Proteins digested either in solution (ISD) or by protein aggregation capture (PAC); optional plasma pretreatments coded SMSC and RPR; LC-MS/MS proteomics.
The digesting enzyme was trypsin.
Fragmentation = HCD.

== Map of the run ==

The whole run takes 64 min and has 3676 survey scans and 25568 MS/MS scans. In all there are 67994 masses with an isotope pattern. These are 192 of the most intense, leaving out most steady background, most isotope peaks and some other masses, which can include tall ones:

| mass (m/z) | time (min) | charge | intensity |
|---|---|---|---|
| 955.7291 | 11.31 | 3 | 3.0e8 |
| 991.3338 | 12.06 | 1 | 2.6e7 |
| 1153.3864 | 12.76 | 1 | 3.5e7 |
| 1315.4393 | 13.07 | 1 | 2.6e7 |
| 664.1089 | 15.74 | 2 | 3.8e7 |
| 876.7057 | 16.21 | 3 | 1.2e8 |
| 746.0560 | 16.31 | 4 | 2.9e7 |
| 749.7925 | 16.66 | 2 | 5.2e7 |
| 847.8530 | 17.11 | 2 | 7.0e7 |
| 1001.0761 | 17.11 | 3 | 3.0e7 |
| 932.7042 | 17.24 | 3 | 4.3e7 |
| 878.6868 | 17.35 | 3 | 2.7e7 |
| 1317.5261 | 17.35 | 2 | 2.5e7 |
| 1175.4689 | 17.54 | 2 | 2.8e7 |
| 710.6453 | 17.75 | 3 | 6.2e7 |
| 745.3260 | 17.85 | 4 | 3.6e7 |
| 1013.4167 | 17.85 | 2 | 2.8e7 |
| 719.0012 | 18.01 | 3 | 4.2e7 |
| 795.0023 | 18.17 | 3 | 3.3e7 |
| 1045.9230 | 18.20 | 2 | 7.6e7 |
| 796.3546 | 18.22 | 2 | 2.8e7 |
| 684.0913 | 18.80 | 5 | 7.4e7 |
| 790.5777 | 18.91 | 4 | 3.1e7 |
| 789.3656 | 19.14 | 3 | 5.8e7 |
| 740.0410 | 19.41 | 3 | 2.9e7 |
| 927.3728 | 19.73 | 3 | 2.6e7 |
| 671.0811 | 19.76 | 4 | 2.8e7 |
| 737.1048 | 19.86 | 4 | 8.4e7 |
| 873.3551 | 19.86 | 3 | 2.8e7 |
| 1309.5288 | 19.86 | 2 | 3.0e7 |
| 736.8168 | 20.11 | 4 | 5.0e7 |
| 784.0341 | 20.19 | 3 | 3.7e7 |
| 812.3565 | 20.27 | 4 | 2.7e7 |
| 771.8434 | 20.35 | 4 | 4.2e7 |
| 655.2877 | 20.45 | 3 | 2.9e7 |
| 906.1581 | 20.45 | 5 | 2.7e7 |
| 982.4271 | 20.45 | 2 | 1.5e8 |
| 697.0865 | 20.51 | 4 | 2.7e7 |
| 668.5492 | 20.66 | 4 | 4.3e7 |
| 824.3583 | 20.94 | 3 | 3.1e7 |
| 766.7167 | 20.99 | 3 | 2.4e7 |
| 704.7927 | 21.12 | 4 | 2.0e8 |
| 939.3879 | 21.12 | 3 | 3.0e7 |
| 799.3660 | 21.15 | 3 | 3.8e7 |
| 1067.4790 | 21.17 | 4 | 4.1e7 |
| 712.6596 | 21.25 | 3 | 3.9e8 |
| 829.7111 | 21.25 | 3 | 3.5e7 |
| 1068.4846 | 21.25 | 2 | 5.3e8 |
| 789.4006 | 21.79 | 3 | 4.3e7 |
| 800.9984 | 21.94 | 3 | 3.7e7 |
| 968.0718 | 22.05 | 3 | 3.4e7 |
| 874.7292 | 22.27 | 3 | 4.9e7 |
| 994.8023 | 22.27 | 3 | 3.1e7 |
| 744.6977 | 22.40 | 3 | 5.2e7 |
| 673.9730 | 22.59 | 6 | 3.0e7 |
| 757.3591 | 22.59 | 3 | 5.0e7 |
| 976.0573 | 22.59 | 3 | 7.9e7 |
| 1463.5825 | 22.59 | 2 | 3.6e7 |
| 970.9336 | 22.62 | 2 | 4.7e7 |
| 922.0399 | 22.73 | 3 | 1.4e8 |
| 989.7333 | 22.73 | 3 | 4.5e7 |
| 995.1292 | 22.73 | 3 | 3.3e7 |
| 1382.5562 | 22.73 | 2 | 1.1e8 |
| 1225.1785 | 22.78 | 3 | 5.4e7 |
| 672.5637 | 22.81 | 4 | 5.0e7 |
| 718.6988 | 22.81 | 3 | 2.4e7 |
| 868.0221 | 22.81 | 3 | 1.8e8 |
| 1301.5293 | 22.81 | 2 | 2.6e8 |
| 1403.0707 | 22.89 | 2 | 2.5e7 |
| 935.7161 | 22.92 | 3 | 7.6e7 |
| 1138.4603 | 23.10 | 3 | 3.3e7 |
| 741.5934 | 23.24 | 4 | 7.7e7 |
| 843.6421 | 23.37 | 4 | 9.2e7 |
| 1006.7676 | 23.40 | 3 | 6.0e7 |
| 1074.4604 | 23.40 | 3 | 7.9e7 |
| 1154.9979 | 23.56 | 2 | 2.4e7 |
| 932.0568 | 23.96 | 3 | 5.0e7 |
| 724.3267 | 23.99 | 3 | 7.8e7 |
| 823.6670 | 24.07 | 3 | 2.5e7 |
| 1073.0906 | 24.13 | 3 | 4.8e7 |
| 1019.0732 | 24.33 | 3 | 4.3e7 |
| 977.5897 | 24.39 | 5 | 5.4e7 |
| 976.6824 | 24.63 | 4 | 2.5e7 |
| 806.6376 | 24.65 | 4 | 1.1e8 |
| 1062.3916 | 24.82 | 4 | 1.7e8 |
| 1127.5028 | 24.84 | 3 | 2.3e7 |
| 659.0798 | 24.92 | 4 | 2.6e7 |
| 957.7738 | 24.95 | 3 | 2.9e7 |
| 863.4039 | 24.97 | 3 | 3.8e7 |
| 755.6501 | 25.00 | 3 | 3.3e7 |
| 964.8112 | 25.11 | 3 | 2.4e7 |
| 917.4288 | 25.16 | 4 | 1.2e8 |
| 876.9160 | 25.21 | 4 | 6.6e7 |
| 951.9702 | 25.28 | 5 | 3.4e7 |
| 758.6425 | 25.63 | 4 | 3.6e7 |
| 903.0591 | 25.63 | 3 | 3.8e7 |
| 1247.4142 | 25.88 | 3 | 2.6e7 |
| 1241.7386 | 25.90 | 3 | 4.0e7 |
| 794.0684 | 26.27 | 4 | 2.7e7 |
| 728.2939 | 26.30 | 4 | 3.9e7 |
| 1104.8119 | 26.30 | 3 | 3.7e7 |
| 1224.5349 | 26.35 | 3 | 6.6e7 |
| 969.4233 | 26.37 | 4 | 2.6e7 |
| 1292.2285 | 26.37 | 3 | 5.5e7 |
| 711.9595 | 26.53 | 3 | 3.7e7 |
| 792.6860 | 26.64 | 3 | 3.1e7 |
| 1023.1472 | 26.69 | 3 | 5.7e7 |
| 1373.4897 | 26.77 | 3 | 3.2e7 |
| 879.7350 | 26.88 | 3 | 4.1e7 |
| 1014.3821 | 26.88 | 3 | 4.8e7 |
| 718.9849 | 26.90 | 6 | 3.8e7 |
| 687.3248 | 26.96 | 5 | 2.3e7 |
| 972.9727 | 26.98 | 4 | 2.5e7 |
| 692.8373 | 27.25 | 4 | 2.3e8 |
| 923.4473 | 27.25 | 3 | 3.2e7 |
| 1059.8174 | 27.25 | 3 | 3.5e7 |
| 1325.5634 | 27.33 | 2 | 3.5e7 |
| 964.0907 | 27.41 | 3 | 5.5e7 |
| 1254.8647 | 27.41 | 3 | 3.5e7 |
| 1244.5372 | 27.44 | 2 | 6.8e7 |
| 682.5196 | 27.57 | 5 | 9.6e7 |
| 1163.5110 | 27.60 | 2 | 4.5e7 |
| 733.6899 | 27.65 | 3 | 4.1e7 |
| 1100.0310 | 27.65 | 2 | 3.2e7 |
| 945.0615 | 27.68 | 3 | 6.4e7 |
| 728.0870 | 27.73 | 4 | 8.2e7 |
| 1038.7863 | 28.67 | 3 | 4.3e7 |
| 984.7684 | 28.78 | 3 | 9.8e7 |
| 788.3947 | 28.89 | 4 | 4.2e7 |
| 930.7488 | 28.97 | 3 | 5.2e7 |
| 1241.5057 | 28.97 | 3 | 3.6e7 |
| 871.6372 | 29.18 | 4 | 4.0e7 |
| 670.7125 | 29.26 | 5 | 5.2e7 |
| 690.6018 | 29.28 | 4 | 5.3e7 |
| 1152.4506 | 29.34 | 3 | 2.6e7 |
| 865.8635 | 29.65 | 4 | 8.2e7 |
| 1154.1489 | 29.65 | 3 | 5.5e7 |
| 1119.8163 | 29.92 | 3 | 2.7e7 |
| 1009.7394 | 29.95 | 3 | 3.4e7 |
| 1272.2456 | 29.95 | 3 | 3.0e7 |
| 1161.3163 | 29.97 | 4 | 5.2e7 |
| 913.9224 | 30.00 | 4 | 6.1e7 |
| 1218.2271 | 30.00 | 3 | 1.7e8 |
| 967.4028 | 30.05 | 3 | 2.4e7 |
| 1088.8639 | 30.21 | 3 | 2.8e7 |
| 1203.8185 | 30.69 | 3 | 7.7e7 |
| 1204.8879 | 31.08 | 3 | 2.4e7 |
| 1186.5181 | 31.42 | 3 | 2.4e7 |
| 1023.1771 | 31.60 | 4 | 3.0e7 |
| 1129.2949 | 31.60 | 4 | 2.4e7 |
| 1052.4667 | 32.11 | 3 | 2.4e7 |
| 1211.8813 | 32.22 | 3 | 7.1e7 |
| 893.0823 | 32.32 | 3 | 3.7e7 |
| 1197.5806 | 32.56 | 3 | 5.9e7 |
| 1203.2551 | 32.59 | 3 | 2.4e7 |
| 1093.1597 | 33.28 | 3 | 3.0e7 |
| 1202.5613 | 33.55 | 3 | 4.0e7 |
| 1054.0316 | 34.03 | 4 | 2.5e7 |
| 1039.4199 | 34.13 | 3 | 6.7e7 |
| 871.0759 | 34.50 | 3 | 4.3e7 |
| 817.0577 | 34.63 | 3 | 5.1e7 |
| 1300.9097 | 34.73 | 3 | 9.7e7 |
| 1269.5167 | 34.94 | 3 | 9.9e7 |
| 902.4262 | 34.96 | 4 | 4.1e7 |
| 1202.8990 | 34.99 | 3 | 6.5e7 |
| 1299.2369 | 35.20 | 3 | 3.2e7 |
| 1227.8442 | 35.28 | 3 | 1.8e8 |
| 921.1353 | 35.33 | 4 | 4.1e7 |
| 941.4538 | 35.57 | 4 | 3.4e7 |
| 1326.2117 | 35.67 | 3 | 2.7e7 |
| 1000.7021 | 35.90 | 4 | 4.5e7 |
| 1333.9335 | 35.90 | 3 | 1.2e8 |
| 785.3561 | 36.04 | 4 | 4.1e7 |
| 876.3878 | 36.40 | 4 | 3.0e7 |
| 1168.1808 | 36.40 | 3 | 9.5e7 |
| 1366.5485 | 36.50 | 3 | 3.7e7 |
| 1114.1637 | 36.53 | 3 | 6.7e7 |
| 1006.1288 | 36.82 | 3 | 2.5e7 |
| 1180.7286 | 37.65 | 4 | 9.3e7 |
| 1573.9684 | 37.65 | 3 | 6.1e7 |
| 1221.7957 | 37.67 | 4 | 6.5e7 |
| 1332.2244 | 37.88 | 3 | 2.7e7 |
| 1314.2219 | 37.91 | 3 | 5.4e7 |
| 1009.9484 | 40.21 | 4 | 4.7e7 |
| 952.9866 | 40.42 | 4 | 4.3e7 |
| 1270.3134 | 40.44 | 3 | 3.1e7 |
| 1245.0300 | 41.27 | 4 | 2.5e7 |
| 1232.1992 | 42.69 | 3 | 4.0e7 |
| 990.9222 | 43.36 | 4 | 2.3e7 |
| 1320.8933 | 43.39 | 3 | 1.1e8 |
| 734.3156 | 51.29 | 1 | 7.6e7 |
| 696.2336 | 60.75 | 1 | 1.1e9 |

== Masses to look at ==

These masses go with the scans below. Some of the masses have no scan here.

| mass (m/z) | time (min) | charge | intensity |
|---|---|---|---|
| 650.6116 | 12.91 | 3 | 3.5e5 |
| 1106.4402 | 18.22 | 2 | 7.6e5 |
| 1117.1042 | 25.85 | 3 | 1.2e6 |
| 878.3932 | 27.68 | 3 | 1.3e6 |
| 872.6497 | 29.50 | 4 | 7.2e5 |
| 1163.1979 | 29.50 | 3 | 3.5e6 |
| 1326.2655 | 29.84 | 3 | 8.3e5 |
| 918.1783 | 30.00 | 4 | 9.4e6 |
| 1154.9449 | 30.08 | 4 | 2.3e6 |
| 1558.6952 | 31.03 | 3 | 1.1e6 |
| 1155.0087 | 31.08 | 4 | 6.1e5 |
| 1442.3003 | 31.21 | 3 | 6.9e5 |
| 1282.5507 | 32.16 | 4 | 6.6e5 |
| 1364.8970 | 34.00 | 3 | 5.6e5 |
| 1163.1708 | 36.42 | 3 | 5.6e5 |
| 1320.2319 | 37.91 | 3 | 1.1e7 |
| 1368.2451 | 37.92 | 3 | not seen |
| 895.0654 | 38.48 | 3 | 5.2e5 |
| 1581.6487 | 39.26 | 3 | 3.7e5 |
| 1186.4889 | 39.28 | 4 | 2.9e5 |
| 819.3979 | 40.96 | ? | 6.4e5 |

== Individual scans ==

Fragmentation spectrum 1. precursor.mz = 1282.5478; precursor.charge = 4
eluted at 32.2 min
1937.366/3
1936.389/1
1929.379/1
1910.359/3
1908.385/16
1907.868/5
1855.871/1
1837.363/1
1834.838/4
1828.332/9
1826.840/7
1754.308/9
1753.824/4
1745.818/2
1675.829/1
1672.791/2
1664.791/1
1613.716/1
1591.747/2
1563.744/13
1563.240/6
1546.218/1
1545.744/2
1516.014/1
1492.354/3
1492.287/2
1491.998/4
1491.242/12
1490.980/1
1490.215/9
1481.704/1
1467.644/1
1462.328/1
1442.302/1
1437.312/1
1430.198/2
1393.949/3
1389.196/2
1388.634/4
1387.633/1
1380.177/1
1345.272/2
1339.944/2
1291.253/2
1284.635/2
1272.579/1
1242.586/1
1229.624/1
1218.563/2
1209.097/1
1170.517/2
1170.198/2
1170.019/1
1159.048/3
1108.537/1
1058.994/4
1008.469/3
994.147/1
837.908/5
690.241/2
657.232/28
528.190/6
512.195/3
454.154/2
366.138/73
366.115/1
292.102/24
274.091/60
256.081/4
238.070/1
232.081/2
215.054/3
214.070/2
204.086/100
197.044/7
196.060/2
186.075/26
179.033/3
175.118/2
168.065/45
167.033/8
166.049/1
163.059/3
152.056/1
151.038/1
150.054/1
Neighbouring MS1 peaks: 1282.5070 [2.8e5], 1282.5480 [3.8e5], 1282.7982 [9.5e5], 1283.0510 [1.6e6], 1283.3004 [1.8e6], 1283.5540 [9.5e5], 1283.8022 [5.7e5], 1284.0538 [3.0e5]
Putative peptide: FVNVTVTPEDQC(+57.02)RPNNVC(+57.02)TGVLTR with an N-glycan of composition HexNAc4Hex5Fuc1NeuAc2 (+2350.830 Da) (unlocalised)
Estimated probability: 90%
Explained peaks:
- 175.118: y1 +R
- 837.908: y14^2
- 1008.469: y17^2 +PED
- 1058.994: y18^2 +T
- 1159.048: y20^2 +TV
- 1242.586: b22-NH3^2
- 168.065: oxonium HexNAc-2H2O
- 186.075: oxonium HexNAc-H2O
- 204.086: oxonium HexNAc
- 274.091: oxonium NeuAc-H2O
- 292.102: oxonium NeuAc
- 366.138: oxonium HexHexNAc
- 512.195: oxonium HexHexNAcFuc
- 528.190: oxonium Hex2HexNAc
- 657.232: oxonium HexHexNAcNeuAc
- 1490.215: Y1^2
- 1563.240: Y1+Fuc^2
- 1591.747: Y2^2
- 1664.791: Y2+Fuc^2
- 1672.791: Y3^2
- 1834.838: Y5^2
- 1563.744: Y1+Fuc^2 M+1

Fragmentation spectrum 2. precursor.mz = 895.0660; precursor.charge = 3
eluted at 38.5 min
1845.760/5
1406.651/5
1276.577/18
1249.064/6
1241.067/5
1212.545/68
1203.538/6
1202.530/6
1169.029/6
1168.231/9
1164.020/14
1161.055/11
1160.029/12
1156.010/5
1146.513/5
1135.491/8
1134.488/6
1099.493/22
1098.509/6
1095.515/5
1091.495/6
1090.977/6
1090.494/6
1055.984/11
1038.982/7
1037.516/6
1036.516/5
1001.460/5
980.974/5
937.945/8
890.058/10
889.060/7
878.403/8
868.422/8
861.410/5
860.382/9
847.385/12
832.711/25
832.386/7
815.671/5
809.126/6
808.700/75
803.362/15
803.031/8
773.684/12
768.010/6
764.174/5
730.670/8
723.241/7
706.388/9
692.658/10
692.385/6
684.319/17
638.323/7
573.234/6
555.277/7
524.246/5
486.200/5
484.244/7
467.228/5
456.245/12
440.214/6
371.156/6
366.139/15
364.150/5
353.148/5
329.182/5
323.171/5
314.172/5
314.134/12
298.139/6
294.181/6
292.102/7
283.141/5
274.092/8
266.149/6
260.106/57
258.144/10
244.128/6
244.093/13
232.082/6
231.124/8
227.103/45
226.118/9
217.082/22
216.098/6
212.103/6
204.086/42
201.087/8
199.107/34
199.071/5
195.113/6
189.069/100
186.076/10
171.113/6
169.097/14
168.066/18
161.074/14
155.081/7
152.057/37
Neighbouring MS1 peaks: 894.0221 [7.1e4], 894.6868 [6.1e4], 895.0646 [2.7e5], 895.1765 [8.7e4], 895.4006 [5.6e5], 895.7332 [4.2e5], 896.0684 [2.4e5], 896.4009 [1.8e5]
Putative peptide: MGAPESGLAEYLFDKHTLGDSDNES
Estimated probability: 90%
Explained peaks:
- 723.241: y7
- 1202.530: y11
- 1055.984: y19^2
- 1099.493: y20^2 +S
- 1164.020: y21^2 +E
- 1212.545: y22^2 +P
- 808.700: y22^3
- 1276.577: y24^2 +GA
- 189.069: b2 +MG
- 260.106: b3 +A
- 486.200: b5 +PE
- 573.234: b6 +S
- 980.974: b18^2
- 217.082: y2-H2O
- 1090.494: y20-H2O^2
- 1090.977: y20-NH3^2
- 1203.538: y22-H2O^2
- 161.074: a2
- 889.060: precursor-H2O^3
- 226.118: int(GAP)
- 258.144: int(SGL)
- 298.139: int(APE)
- 314.134: int(PES)
- 314.172: int(LAE)
- 329.182: int(SGLA)
- 364.150: int(AEY)
- 371.156: int(PESG)
- 555.277: int(PESGLA)

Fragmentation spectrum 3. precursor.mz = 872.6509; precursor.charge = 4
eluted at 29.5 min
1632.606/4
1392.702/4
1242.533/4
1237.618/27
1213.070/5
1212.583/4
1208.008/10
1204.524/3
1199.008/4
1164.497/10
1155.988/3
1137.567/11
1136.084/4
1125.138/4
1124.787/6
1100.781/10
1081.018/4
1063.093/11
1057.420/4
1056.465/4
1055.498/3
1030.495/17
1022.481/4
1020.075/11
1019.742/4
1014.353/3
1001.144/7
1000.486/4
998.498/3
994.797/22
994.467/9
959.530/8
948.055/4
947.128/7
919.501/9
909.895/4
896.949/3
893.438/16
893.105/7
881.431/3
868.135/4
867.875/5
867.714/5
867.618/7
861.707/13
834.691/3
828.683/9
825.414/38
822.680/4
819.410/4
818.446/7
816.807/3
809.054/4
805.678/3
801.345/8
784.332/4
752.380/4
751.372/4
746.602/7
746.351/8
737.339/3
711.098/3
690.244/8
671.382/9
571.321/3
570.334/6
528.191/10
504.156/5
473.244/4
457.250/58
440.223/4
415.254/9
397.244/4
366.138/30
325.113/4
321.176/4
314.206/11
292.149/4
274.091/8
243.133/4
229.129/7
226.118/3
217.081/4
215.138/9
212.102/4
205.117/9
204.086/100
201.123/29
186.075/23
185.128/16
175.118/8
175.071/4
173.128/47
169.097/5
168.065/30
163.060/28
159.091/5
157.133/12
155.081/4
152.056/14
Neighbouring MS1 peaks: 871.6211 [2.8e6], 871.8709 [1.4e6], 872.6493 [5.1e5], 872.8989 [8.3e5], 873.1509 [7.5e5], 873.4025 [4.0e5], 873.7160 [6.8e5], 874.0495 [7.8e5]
Putative peptide: TVLTPATNHM(+15.99)GNVTFTIPANR carrying about 1216 Da of N-glycan of unsettled composition
Estimated probability: 90%
Explained peaks:
- 175.118: y1 +R
- 457.250: y4 +PAN
- 229.129: y4^2
- 570.334: y5 +I
- 671.382: y6 +T
- 818.446: y7 +F
- 919.501: y8 +T
- 201.123: b2 +TV
- 314.206: b3 +L
- 415.254: b4 +T
- 440.223: y4-NH3
- 397.244: b4-H2O
- 173.128: a2
- 168.065: oxonium HexNAc-2H2O
- 186.075: oxonium HexNAc-H2O
- 204.086: oxonium HexNAc
- 366.138: oxonium HexHexNAc
- 528.191: oxonium Hex2HexNAc
- 825.414: Y1^3
- 893.105: Y2^3
- 947.128: Y3^3
- 1001.144: Y4^3
- 1136.084: Y0^2
- 1237.618: Y1^2
- 169.097: int(PA)
- 215.138: int(LT)
- 893.438: Y2^3 M+1

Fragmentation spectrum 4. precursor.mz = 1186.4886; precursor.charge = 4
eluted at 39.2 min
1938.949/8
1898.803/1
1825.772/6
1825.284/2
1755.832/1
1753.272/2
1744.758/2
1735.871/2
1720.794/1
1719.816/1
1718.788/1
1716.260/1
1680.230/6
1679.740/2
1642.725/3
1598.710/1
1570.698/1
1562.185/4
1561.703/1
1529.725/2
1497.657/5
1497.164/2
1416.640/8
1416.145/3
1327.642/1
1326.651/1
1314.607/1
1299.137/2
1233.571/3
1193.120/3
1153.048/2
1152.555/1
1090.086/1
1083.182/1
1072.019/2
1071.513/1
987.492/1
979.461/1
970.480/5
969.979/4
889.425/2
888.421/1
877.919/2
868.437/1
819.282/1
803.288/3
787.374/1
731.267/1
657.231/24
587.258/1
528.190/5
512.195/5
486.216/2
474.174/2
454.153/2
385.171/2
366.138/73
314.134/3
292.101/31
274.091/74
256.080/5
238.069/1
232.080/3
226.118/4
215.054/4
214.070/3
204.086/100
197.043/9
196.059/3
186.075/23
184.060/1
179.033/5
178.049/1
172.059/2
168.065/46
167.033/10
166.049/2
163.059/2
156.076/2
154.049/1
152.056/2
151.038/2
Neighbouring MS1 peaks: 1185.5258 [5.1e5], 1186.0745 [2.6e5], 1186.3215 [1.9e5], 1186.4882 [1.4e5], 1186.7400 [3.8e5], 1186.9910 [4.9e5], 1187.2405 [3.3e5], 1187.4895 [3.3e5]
Putative peptide: ALPQPQN(+3007.06)VTSLLGC(+57.02)TH
Estimated probability: 90%
Explained peaks:
- 156.076: y1 +H
- 474.174: y4 +GC(+57.02)T
- 587.258: y5 +L
- 787.374: y7 +SL
- 888.421: y8 +T
- 987.492: y9 +V
- 1326.651: y12 +PQN
- 168.065: oxonium HexNAc-2H2O
- 186.075: oxonium HexNAc-H2O
- 204.086: oxonium HexNAc
- 274.091: oxonium NeuAc-H2O
- 292.101: oxonium NeuAc
- 366.138: oxonium HexHexNAc
- 512.195: oxonium HexHexNAcFuc
- 528.190: oxonium Hex2HexNAc
- 657.231: oxonium HexHexNAcNeuAc
- 868.437: Y0^2
- 969.979: Y1^2
- 1071.513: Y2^2
- 1152.555: Y3^2
- 1233.571: Y4^2
- 1314.607: Y5^2
- 1735.871: Y0
- 1938.949: Y1
- 226.118: int(PQ)
- 889.425: y8 M+1
- 970.480: Y1^2 M+1
- 1072.019: Y2^2 M+1
- 1153.048: Y3^2 M+1

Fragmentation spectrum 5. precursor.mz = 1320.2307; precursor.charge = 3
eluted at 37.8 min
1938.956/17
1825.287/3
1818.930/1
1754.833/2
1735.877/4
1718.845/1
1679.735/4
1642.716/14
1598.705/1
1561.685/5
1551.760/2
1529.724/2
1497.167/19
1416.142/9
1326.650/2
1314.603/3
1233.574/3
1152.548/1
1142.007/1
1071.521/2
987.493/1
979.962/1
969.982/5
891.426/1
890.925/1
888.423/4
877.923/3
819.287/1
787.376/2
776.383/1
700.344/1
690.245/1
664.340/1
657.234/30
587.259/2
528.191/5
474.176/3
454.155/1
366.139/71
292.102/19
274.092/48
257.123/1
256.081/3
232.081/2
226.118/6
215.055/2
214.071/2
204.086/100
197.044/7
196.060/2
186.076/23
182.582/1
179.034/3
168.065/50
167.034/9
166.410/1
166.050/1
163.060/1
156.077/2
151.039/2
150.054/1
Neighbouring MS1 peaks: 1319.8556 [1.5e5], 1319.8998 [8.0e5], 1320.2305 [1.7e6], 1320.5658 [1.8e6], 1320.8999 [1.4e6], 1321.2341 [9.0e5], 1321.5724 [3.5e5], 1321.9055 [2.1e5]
Putative peptide: ALPQPQNVTSLLGC(+57.02)TH plus an N-glycan near 2223 Da; its composition is open
Estimated probability: 90%
Explained peaks:
- 156.077: y1 +H
- 257.123: y2 +T
- 474.176: y4 +GC(+57.02)
- 587.259: y5 +L
- 700.344: y6 +L
- 787.376: y7 +S
- 888.423: y8 +T
- 987.493: y9 +V
- 1326.650: y12 +PQN
- 1551.760: y14 +PQ
- 776.383: y14^2
- 168.065: oxonium HexNAc-2H2O
- 186.076: oxonium HexNAc-H2O
- 204.086: oxonium HexNAc
- 366.139: oxonium HexHexNAc
- 528.191: oxonium Hex2HexNAc
- 969.982: Y1^2
- 1071.521: Y2^2
- 1152.548: Y3^2
- 1233.574: Y4^2
- 1314.603: Y5^2
- 1735.877: Y0
- 1938.956: Y1
- 226.118: int(PQ)
- 664.340: int(PQPQNV)

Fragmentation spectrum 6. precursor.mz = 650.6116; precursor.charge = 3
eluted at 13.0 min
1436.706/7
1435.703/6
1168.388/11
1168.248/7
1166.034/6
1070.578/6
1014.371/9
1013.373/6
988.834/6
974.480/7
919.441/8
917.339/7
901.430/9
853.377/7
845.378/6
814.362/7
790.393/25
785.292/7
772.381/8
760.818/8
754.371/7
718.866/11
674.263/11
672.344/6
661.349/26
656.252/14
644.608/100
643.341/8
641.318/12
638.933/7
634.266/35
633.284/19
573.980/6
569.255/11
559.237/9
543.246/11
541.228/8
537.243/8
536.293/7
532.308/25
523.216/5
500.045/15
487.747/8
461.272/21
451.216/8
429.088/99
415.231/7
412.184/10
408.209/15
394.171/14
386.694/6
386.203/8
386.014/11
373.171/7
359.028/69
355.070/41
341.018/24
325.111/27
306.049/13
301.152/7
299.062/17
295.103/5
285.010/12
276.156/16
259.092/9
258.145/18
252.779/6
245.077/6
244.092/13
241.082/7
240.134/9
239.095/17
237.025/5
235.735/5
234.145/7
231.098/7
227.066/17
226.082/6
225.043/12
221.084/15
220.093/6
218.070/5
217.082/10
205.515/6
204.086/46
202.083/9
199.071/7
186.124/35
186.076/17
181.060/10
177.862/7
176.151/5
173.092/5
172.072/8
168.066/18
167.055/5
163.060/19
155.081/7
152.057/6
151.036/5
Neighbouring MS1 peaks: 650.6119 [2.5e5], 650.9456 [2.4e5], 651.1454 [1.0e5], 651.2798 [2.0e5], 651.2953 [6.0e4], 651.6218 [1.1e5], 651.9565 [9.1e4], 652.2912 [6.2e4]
Putative peptide: EDGKEDEGGNEEEAGKEK
Estimated probability: 99%
Explained peaks:
- 276.156: y2 +EK
- 461.272: y4 +GK
- 532.308: y5 +A
- 661.349: y6 +E
- 790.393: y7 +E
- 919.441: y8 +E
- 760.818: y14^2
- 853.377: y16^2 +GK
- 569.255: y16^3
- 245.077: b2 +ED
- 559.237: b5 +GKE
- 674.263: b6 +D
- 917.339: b9 +EGG
- 258.145: y2-H2O
- 643.341: y6-H2O
- 772.381: y7-H2O
- 386.694: y7-H2O^2
- 901.430: y8-H2O
- 451.216: y8-H2O^2
- 537.243: y10-NH3^2
- 227.066: b2-H2O
- 412.184: b4-H2O
- 541.228: b5-H2O
- 656.252: b6-H2O
- 785.292: b7-H2O
- 1013.373: b10-H2O
- 1014.371: b10-NH3
- 217.082: a2
- 644.608: precursor-H2O^3
- 226.082: int(EGG-H2O)
- 244.092: int(EGG)
- 301.152: int(DGK)
- 373.171: int(KED)
- 386.203: int(EAGK)

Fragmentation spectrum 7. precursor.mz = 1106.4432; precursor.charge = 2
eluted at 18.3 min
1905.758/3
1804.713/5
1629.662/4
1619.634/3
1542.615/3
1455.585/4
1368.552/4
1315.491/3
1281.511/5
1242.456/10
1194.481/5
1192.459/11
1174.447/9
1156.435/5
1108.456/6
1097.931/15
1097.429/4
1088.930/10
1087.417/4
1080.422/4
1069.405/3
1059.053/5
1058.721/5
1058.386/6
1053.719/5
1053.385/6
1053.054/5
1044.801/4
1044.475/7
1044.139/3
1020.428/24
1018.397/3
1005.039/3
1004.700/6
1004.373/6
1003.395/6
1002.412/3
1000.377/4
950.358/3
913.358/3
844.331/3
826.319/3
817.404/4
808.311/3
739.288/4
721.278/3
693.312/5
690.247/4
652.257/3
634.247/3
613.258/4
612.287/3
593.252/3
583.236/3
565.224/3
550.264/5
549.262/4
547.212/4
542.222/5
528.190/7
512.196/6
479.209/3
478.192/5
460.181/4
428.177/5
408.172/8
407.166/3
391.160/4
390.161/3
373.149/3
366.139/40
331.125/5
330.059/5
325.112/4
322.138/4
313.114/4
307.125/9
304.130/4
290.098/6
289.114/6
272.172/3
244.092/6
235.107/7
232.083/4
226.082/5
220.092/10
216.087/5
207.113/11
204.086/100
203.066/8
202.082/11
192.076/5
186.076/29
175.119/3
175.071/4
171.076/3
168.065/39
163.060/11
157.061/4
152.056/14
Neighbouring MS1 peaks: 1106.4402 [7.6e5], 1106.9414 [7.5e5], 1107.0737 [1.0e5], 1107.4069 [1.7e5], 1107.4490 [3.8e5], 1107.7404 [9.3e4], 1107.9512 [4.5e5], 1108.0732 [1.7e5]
Putative peptide: SFSSSSSSSSSSSPSNENATSNS
Estimated probability: 99%
Explained peaks:
- 220.092: y2 +NS
- 307.125: y3 +S
- 408.172: y4 +T
- 479.209: y5 +A
- 593.252: y6 +N
- 1020.428: y10
- 1194.481: y12 +SS
- 1281.511: y13 +S
- 1368.552: y14 +S
- 1455.585: y15 +S
- 1542.615: y16 +S
- 235.107: b2 +SF
- 322.138: b3 +S
- 583.236: b6 +SSS
- 844.331: b9 +SSS
- 1018.397: b11 +SS
- 1192.459: b13 +SS
- 1619.634: b17
- 1804.713: b19 +NA
- 1905.758: b20 +T
- 202.082: y2-H2O
- 203.066: y2-NH3
- 289.114: y3-H2O
- 290.098: y3-NH3
- 390.161: y4-H2O
- 1002.412: y10-H2O
- 1003.395: y10-NH3
- 304.130: b3-H2O
- 391.160: b4-H2O
- 478.192: b5-H2O
- 565.224: b6-H2O
- 652.257: b7-H2O
- 739.288: b8-H2O
- 826.319: b9-H2O
- 913.358: b10-H2O
- 1000.377: b11-H2O
- 1087.417: b12-H2O
- 1174.447: b13-H2O
- 207.113: a2
- 1097.429: precursor-H2O^2
- 1097.931: precursor-NH3^2
- 313.114: int(SNE-H2O)
- 331.125: int(SNE)
- 428.177: int(PSNE)
- 542.222: int(PSNEN)
- 613.258: int(PSNENA)

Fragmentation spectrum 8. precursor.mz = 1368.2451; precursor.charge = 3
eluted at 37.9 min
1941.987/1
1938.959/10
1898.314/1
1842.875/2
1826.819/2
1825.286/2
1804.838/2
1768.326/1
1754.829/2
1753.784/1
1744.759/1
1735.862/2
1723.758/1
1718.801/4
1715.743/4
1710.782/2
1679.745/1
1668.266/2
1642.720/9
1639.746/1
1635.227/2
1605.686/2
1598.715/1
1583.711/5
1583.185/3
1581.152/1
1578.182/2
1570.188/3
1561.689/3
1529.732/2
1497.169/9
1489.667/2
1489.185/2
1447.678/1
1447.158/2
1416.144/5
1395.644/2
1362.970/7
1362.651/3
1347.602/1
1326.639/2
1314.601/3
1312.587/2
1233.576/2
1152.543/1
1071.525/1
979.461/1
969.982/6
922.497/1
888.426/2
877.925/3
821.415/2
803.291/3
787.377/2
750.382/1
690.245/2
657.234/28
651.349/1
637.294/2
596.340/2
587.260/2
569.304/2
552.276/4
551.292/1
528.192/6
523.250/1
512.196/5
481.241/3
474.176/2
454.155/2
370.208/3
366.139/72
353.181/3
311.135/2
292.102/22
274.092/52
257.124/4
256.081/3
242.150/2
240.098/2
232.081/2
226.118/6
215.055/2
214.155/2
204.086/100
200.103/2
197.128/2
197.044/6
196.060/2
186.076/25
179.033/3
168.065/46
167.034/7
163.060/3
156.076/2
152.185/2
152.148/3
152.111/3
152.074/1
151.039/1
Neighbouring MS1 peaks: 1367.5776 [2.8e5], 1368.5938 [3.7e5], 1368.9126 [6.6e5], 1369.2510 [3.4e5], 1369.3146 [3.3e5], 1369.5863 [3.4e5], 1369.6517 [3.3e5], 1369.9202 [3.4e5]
Putative peptide: ALPQPQNVTSLLGC(+57.02)TH, glycosylated (about 2367 Da of glycan, composition uncertain)
Estimated probability: 90%
Explained peaks:
- 156.076: y1 +H
- 257.124: y2 +T
- 474.176: y4 +GC(+57.02)
- 587.260: y5 +L
- 787.377: y7 +SL
- 888.426: y8 +T
- 1326.639: y12
- 168.065: oxonium HexNAc-2H2O
- 186.076: oxonium HexNAc-H2O
- 204.086: oxonium HexNAc
- 274.092: oxonium NeuAc-H2O
- 292.102: oxonium NeuAc
- 366.139: oxonium HexHexNAc
- 528.192: oxonium Hex2HexNAc
- 657.234: oxonium HexHexNAcNeuAc
- 969.982: Y1^2
- 1071.525: Y2^2
- 1152.543: Y3^2
- 1233.576: Y4^2
- 1314.601: Y5^2
- 1735.862: Y0
- 1938.959: Y1
- 226.118: int(PQ)

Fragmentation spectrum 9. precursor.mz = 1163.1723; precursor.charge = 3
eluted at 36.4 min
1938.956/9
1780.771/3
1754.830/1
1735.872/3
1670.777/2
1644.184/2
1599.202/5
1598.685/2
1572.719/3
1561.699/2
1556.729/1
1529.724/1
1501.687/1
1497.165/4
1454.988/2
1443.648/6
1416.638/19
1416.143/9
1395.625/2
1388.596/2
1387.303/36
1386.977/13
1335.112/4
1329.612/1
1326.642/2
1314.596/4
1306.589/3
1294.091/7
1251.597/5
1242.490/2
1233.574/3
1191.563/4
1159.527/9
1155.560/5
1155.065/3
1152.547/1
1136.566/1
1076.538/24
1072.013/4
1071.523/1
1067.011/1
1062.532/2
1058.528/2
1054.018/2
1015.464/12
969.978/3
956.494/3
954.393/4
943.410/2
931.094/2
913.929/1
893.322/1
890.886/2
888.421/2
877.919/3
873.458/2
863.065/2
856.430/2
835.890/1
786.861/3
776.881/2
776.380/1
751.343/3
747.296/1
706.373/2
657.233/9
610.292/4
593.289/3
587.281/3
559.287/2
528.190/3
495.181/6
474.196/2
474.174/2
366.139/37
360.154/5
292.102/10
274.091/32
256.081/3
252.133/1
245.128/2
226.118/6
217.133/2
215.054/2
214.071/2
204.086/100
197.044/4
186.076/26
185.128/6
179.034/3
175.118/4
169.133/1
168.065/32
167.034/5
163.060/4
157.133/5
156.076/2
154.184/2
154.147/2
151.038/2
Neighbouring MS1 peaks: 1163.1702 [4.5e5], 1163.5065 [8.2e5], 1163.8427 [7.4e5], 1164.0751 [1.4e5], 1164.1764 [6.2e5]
Putative peptide: ALPQPQN(+1751.62)VTSLLGC(+57.02)TH
Estimated probability: 90%
Explained peaks:
- 156.076: y1 +H
- 474.174: y4 +GC(+57.02)T
- 888.421: y8
- 1326.642: y12
- 776.380: y14^2 +PQ
- 185.128: b2 +AL
- 157.133: a2
- 168.065: oxonium HexNAc-2H2O
- 186.076: oxonium HexNAc-H2O
- 204.086: oxonium HexNAc
- 274.091: oxonium NeuAc-H2O
- 292.102: oxonium NeuAc
- 366.139: oxonium HexHexNAc
- 528.190: oxonium Hex2HexNAc
- 657.233: oxonium HexHexNAcNeuAc
- 969.978: Y1^2
- 1071.523: Y2^2
- 1152.547: Y3^2
- 1233.574: Y4^2
- 1314.596: Y5^2
- 1735.872: Y0
- 1938.956: Y1
- 226.118: int(PQ)
- 776.881: y14^2 M+1

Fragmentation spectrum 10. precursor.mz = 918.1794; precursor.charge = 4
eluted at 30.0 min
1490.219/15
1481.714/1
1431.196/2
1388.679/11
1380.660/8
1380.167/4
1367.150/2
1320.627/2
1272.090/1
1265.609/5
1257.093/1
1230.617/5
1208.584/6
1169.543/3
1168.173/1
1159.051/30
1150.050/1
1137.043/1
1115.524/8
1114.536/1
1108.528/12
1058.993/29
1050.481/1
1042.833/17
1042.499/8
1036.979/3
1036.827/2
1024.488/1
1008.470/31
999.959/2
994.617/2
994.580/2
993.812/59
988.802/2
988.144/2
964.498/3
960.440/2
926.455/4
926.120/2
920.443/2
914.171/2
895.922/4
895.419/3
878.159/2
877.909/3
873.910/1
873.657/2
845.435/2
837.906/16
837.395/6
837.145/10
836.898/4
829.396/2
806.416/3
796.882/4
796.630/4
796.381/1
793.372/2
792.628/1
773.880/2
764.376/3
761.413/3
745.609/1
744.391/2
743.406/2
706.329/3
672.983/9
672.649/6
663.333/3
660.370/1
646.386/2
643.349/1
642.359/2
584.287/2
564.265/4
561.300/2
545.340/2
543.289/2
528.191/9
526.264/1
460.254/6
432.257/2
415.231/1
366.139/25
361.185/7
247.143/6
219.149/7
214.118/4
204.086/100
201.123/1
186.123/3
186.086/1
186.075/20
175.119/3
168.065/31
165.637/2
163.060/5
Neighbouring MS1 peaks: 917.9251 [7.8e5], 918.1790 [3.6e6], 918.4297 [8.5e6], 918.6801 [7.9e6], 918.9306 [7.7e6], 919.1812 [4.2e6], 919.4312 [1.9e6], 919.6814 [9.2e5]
Putative peptide: FVNVTVTPEDQC(+57.02)RPNNVC(+57.02)TGVLTR with an N-glycan of about 892 Da, composition not settled, taking the precursor as the M+1 isotope peak
Estimated probability: 90%
Explained peaks:
- 175.119: y1 +R
- 545.340: y5
- 646.386: y6 +T
- 806.416: y7 +C(+57.02)
- 837.906: y14^2
- 895.419: y15^2 +D
- 1008.470: y17^2 +PE
- 672.649: y17^3
- 1058.993: y18^2 +T
- 706.329: y18^3
- 1108.528: y19^2 +V
- 1159.051: y20^2 +T
- 1208.584: y21^2 +V
- 1265.609: y22^2 +N
- 247.143: b2 +FV
- 361.185: b3 +N
- 460.254: b4 +V
- 561.300: b5 +T
- 660.370: b6 +V
- 761.413: b7 +T
- 186.123: y3-H2O^2
- 829.396: y14-NH3^2
- 999.959: y17-NH3^2
- 1050.481: y18-NH3^2
- 1150.050: y20-H2O^2
- 1257.093: y22-NH3^2
- 543.289: b5-H2O
- 642.359: b6-H2O
- 643.349: b6-NH3
- 743.406: b7-H2O
- 744.391: b7-NH3
- 219.149: a2
- 432.257: a4
- 168.065: oxonium HexNAc-2H2O
- 186.075: oxonium HexNAc-H2O
- 204.086: oxonium HexNAc
- 366.139: oxonium HexHexNAc
- 528.191: oxonium Hex2HexNAc
- 745.609: Y1^4
- 796.381: Y2^4
- 836.898: Y3^4
- 926.120: Y0^3
- 993.812: Y1^3
- 1115.524: Y3^3
- 1169.543: Y4^3
- 1388.679: Y0^2
- 1490.219: Y1^2
- 201.123: int(VT)
- 214.118: int(VN)
- 672.983: y17^3 M+1
- 796.630: Y2^4 M+1
- 796.882: Y2^4 M+2
- 837.145: Y3^4 M+1
- 837.395: Y3^4 M+2
- 895.922: y15^2 M+1
- 926.455: Y0^3 M+1

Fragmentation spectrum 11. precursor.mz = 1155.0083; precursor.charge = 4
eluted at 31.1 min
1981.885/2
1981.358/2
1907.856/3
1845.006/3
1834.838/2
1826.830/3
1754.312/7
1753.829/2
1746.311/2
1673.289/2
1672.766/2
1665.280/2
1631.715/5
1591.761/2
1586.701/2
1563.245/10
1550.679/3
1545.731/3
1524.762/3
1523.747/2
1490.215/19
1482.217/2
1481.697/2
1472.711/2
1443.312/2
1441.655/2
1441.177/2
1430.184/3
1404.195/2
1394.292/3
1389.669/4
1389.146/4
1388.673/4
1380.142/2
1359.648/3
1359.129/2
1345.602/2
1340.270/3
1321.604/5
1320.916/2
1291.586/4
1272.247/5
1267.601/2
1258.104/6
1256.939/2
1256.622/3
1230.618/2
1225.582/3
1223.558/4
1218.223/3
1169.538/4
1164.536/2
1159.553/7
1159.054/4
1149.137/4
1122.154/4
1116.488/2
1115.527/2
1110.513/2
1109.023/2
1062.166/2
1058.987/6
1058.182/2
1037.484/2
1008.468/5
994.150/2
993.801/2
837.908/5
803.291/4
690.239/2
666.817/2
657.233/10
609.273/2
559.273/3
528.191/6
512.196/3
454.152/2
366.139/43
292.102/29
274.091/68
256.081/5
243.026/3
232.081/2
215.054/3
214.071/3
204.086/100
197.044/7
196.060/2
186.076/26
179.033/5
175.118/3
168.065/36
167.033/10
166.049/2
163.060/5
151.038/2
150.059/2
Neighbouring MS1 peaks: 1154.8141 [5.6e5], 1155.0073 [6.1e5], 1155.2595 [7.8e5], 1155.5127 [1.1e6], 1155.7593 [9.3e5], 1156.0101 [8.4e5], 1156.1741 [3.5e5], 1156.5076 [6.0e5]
Putative peptide: FVNVTVTPEDQC(+57.02)RPNNVC(+57.02)TGVLTR, glycosylated (about 1841 Da of glycan, composition uncertain)
Estimated probability: 90%
Explained peaks:
- 175.118: y1 +R
- 837.908: y14^2
- 1008.468: y17^2 +PED
- 1058.987: y18^2 +T
- 1159.054: y20^2 +TV
- 168.065: oxonium HexNAc-2H2O
- 186.076: oxonium HexNAc-H2O
- 204.086: oxonium HexNAc
- 274.091: oxonium NeuAc-H2O
- 292.102: oxonium NeuAc
- 366.139: oxonium HexHexNAc
- 512.196: oxonium HexHexNAcFuc
- 528.191: oxonium Hex2HexNAc
- 657.233: oxonium HexHexNAcNeuAc
- 993.801: Y1^3
- 1115.527: Y3^3
- 1169.538: Y4^3
- 1223.558: Y5^3
- 1388.673: Y0^2
- 1490.215: Y1^2
- 1563.245: Y1+Fuc^2
- 1591.761: Y2^2
- 1672.766: Y3^2
- 1834.838: Y5^2
- 1159.553: y20^2 M+1

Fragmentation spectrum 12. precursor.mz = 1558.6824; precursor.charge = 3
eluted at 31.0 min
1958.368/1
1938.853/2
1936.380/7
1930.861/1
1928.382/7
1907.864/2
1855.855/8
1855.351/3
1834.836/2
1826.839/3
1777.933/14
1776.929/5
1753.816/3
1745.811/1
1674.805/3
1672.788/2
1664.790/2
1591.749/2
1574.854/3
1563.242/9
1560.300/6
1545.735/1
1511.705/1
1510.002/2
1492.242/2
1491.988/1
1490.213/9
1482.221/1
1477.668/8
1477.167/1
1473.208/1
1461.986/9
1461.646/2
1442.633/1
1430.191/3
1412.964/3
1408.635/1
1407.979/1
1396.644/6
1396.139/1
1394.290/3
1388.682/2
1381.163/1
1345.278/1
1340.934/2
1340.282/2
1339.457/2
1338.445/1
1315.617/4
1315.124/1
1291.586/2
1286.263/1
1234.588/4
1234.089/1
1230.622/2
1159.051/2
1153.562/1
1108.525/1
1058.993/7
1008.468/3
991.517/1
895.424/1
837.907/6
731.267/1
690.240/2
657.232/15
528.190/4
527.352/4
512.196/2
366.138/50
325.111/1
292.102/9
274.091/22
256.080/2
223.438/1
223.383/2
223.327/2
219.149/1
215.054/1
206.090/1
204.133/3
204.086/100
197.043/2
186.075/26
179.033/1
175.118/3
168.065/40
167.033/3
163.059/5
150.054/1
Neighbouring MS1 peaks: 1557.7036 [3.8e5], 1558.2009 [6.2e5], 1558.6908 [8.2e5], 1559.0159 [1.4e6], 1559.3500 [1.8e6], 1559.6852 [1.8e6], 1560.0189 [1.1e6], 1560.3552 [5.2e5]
Putative peptide: FVNVTVTPEDQC(+57.02)RPNNVC(+57.02)TGVLTR plus an N-glycan of composition HexNAc4Hex4Fuc1NeuAc1 (+1897.682 Da), site not determined
Estimated probability: 90%
Explained peaks:
- 175.118: y1 +R
- 1674.805: y14
- 837.907: y14^2
- 895.424: y15^2 +D
- 1008.468: y17^2 +PE
- 1058.993: y18^2 +T
- 1108.525: y19^2 +V
- 1159.051: y20^2 +T
- 219.149: a2
- 168.065: oxonium HexNAc-2H2O
- 186.075: oxonium HexNAc-H2O
- 204.086: oxonium HexNAc
- 274.091: oxonium NeuAc-H2O
- 292.102: oxonium NeuAc
- 366.138: oxonium HexHexNAc
- 512.196: oxonium HexHexNAcFuc
- 528.190: oxonium Hex2HexNAc
- 657.232: oxonium HexHexNAcNeuAc
- 1388.682: Y0^2
- 1490.213: Y1^2
- 1563.242: Y1+Fuc^2
- 1591.749: Y2^2
- 1664.790: Y2+Fuc^2
- 1672.788: Y3^2
- 1753.816: Y4^2
- 1834.836: Y5^2

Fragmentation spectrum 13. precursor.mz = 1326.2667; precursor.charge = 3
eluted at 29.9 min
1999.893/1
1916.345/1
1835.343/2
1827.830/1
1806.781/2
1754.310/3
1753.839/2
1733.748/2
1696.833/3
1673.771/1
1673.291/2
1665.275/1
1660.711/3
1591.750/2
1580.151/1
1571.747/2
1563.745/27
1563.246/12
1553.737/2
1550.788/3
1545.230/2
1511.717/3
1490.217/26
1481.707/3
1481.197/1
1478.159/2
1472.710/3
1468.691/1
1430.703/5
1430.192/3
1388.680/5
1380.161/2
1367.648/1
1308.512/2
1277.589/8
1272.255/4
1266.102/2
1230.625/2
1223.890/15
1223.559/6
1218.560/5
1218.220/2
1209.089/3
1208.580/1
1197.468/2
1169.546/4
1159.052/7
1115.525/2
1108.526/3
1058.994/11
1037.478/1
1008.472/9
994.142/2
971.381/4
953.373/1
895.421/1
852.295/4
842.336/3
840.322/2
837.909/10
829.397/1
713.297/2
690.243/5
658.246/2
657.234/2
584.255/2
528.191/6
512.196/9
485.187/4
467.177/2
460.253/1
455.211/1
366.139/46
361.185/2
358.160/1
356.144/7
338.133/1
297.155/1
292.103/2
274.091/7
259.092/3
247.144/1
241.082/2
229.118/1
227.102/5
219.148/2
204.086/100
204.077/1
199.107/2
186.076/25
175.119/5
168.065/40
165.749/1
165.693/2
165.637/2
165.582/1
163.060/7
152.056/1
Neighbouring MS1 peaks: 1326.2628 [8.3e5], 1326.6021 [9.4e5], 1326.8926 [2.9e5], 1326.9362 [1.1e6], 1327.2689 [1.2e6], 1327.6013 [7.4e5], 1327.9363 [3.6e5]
Putative peptide: FVNVTVTPEDQC(+57.02)RPNNVC(+57.02)TGVLTR plus an N-glycan near 1200 Da; its composition is open
Estimated probability: 90%
Explained peaks:
- 175.119: y1 +R
- 1230.625: y11
- 837.909: y14^2 +QC(+57.02)R
- 895.421: y15^2 +D
- 1008.472: y17^2 +PE
- 1058.994: y18^2 +T
- 1108.526: y19^2 +V
- 1159.052: y20^2 +T
- 1208.580: y21^2 +V
- 247.144: b2 +FV
- 361.185: b3 +N
- 460.253: b4 +V
- 829.397: y14-NH3^2
- 219.148: a2
- 168.065: oxonium HexNAc-2H2O
- 186.076: oxonium HexNAc-H2O
- 204.086: oxonium HexNAc
- 366.139: oxonium HexHexNAc
- 512.196: oxonium HexHexNAcFuc
- 528.191: oxonium Hex2HexNAc
- 1115.525: Y3^3
- 1169.546: Y4^3
- 1223.559: Y5^3
- 1388.680: Y0^2
- 1490.217: Y1^2
- 1563.246: Y1+Fuc^2
- 1591.750: Y2^2
- 199.107: int(TP)
- 227.102: int(PE)
- 1209.089: y21^2 M+1
- 1223.890: Y5^3 M+1
- 1563.745: Y1+Fuc^2 M+1

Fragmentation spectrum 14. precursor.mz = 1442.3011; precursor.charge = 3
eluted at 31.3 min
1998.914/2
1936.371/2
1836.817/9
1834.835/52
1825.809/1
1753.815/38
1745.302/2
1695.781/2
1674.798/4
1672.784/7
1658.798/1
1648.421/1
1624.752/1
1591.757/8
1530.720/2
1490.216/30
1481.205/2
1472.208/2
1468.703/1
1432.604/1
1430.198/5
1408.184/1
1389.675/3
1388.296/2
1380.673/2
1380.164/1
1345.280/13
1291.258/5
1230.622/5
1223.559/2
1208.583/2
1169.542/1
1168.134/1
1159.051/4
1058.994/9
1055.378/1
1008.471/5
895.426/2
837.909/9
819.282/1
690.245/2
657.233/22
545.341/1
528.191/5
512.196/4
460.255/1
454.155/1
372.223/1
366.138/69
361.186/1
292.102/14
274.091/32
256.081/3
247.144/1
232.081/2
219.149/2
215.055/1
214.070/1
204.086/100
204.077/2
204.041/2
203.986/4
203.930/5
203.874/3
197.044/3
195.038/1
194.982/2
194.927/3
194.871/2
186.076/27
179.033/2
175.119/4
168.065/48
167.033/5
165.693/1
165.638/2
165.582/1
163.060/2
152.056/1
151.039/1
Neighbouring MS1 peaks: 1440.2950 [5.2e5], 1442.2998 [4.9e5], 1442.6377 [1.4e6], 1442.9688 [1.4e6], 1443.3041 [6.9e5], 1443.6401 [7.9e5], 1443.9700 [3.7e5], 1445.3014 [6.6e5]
Putative peptide: FVNVTVTPEDQC(+57.02)RPNNVC(+57.02)TGVLTR plus an N-glycan near 1549 Da; its composition is open
Estimated probability: 90%
Explained peaks:
- 175.119: y1 +R
- 545.341: y5
- 1674.798: y14
- 837.909: y14^2
- 895.426: y15^2 +D
- 1008.471: y17^2 +PE
- 1058.994: y18^2 +T
- 1159.051: y20^2 +TV
- 1208.583: y21^2 +V
- 247.144: b2 +FV
- 361.186: b3 +N
- 460.255: b4 +V
- 372.223: y3-NH3
- 1998.914: y17-NH3
- 219.149: a2
- 168.065: oxonium HexNAc-2H2O
- 186.076: oxonium HexNAc-H2O
- 204.086: oxonium HexNAc
- 274.091: oxonium NeuAc-H2O
- 292.102: oxonium NeuAc
- 366.138: oxonium HexHexNAc
- 528.191: oxonium Hex2HexNAc
- 657.233: oxonium HexHexNAcNeuAc
- 1169.542: Y4^3
- 1223.559: Y5^3
- 1490.216: Y1^2
- 1591.757: Y2^2
- 1672.784: Y3^2
- 1753.815: Y4^2
- 1834.835: Y5^2

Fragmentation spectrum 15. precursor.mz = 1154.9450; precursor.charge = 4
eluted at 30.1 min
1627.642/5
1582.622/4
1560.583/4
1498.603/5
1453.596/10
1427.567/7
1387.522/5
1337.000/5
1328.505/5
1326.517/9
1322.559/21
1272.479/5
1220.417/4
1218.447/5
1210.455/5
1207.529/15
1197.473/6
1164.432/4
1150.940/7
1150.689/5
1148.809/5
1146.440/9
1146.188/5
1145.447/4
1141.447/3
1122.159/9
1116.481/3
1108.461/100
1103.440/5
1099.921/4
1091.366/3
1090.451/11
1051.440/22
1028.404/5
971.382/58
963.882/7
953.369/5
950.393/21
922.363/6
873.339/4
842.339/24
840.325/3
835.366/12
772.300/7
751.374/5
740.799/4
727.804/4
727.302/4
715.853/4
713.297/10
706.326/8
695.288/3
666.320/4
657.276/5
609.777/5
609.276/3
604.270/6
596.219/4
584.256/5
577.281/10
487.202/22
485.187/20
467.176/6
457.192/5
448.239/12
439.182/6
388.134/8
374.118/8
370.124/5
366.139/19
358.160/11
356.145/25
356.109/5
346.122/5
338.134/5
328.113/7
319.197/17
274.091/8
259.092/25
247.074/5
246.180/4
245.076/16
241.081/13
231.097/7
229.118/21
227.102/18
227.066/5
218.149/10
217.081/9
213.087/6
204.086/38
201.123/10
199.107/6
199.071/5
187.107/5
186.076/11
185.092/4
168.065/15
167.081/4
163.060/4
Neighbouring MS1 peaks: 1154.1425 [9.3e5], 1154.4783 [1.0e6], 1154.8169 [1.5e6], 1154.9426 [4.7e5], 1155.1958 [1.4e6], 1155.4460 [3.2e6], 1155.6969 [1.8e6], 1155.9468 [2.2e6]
Putative peptide: VEEEPEEEPEETAEDTTEDTEQDEDEEMDVGTDEEEETAK
Estimated probability: 99%
Explained peaks:
- 218.149: y2 +AK
- 319.197: y3 +T
- 448.239: y4 +E
- 577.281: y5 +E
- 706.326: y6 +E
- 835.366: y7 +E
- 950.393: y8 +D
- 1051.440: y9 +T
- 1108.461: y10 +G
- 1207.529: y11 +V
- 604.270: y11^2
- 1322.559: y12 +D
- 1453.596: y13 +M
- 727.302: y13^2
- 1099.921: y19^2
- 1164.432: y20^2 +E
- 1272.479: y22^2 +DT
- 1337.000: y23^2 +E
- 1387.522: y24^2 +T
- 229.118: b2 +VE
- 358.160: b3 +E
- 487.202: b4 +E
- 584.256: b5 +P
- 713.297: b6 +E
- 842.339: b7 +E
- 971.382: b8 +E
- 1197.473: b10 +PE
- 1326.517: b11 +E
- 1427.567: b12 +T
- 1498.603: b13 +A
- 1627.642: b14 +E
- 1090.451: y10-H2O
- 695.288: b6-H2O
- 953.369: b8-H2O
- 201.123: a2
- 1150.689: precursor-NH3^4
- 199.071: int(DT-H2O)
- 199.107: int(EP-CO)
- 213.087: int(ET-H2O)
- 217.081: int(DT)
- 227.066: int(ED-H2O)
- 227.102: int(EP)
- 231.097: int(ET)
- 241.081: int(EE-H2O)
- 245.076: int(ED)
- 247.074: int(MD)
- 259.092: int(EE)
- 328.113: int(EDT-H2O)
- 338.134: int(EEP-H2O)
- 346.122: int(EDT)
- 356.109: int(EDE-H2O)
- 356.145: int(EEP)
- 370.124: int(EEE-H2O)
- 374.118: int(EDE)
- 388.134: int(EEE)
- 457.192: int(PEET)
- 485.187: int(EEEP)
- 727.804: y13^2 M+1
- 1150.940: precursor-NH3^4 M+1

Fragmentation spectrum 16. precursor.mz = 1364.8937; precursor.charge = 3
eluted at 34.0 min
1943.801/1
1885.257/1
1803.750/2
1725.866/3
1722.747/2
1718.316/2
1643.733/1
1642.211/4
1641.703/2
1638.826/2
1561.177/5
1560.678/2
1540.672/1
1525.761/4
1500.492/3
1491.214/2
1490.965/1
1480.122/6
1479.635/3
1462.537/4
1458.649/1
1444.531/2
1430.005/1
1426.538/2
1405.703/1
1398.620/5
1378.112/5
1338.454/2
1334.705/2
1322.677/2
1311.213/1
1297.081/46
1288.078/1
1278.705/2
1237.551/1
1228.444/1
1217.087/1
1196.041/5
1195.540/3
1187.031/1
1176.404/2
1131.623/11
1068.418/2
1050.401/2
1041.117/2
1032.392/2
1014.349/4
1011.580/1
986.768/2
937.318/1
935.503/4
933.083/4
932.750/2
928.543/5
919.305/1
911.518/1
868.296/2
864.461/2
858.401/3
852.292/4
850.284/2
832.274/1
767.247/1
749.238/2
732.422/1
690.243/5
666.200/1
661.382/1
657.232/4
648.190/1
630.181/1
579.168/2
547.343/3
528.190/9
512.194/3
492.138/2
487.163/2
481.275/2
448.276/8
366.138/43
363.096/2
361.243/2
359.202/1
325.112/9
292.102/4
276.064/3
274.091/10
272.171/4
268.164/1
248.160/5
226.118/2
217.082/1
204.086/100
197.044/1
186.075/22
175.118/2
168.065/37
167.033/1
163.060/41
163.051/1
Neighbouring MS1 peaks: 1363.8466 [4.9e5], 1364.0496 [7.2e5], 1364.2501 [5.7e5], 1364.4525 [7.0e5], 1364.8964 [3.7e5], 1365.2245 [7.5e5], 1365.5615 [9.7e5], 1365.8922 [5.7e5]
Putative peptide: TDC(+57.02)DSSTTSLC(+57.02)SFPVANVSLTK plus an N-glycan near 1703 Da; its composition is open
Estimated probability: 90%
Explained peaks:
- 248.160: y2 +TK
- 361.243: y3 +L
- 448.276: y4 +S
- 547.343: y5 +V
- 661.382: y6 +N
- 732.422: y7 +A
- 928.543: y9 +PV
- 1322.677: y12 +C(+57.02)SF
- 217.082: b2 +TD
- 492.138: b4 +C(+57.02)D
- 579.168: b5 +S
- 666.200: b6 +S
- 767.247: b7 +T
- 868.296: b8 +T
- 1068.418: b10 +SL
- 1228.444: b11 +C(+57.02)
- 1462.537: b13 +SF
- 911.518: y9-NH3
- 648.190: b6-H2O
- 749.238: b7-H2O
- 850.284: b8-H2O
- 937.318: b9-H2O
- 1050.401: b10-H2O
- 1444.531: b13-H2O
- 168.065: oxonium HexNAc-2H2O
- 186.075: oxonium HexNAc-H2O
- 204.086: oxonium HexNAc
- 366.138: oxonium HexHexNAc
- 528.190: oxonium Hex2HexNAc
- 932.750: Y2^3
- 986.768: Y3^3
- 1195.540: Y0^2
- 1297.081: Y1^2
- 1398.620: Y2^2
- 1479.635: Y3^2
- 1560.678: Y4^2
- 1641.703: Y5^2
- 268.164: int(PVA)
- 276.064: int(DC(+57.02))
- 363.096: int(C(+57.02)DS)
- 481.275: int(PVANV)
- 933.083: Y2^3 M+1
- 1196.041: Y0^2 M+1
- 1561.177: Y4^2 M+1
- 1642.211: Y5^2 M+1

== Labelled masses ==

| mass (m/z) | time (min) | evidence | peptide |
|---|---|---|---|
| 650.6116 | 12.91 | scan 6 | EDGKEDEGGNEEEAGKEK |
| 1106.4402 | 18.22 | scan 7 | SFSSSSSSSSSSSPSNENATSNS |
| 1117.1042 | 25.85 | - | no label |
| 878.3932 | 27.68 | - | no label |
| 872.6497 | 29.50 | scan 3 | TVLTPATNHM(+15.99)GNVTFTIPANR, glycosylated (about 1216 Da of glycan, composition uncertain) |
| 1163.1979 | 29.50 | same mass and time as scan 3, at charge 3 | TVLTPATNHM(+15.99)GNVTFTIPANR plus an N-glycan near 1216 Da; its composition is open |
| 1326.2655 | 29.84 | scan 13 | FVNVTVTPEDQC(+57.02)RPNNVC(+57.02)TGVLTR plus an N-glycan near 1200 Da; its composition is open |
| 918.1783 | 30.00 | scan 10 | FVNVTVTPEDQC(+57.02)RPNNVC(+57.02)TGVLTR carrying about 892 Da of N-glycan of unsettled composition, taking the precursor as the M+1 isotope peak |
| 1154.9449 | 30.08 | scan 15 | VEEEPEEEPEETAEDTTEDTEQDEDEEMDVGTDEEEETAK |
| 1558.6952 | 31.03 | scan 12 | FVNVTVTPEDQC(+57.02)RPNNVC(+57.02)TGVLTR, carrying an N-glycan of composition HexNAc4Hex4Fuc1NeuAc1 (+1897.682 Da) at an undetermined site |
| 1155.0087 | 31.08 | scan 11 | FVNVTVTPEDQC(+57.02)RPNNVC(+57.02)TGVLTR, glycosylated (about 1841 Da of glycan, composition uncertain) |
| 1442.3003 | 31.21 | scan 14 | FVNVTVTPEDQC(+57.02)RPNNVC(+57.02)TGVLTR plus an N-glycan near 1549 Da; its composition is open |
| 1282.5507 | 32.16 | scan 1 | FVNVTVTPEDQC(+57.02)RPNNVC(+57.02)TGVLTR with an N-glycan of composition HexNAc4Hex5Fuc1NeuAc2 (+2350.830 Da); the site is not settled |
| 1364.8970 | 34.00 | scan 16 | TDC(+57.02)DSSTTSLC(+57.02)SFPVANVSLTK plus an N-glycan near 1703 Da; its composition is open |
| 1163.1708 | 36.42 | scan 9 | ALPQPQN(+1751.62)VTSLLGC(+57.02)TH |
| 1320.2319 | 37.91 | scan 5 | ALPQPQNVTSLLGC(+57.02)TH with an N-glycan of about 2223 Da, composition not settled |
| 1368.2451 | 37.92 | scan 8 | ALPQPQNVTSLLGC(+57.02)TH plus an N-glycan near 2367 Da; its composition is open |
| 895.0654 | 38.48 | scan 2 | MGAPESGLAEYLFDKHTLGDSDNES |
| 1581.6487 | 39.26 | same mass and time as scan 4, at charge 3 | ALPQPQN(+3007.06)VTSLLGC(+57.02)TH |
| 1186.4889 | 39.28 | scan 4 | ALPQPQN(+3007.06)VTSLLGC(+57.02)TH |
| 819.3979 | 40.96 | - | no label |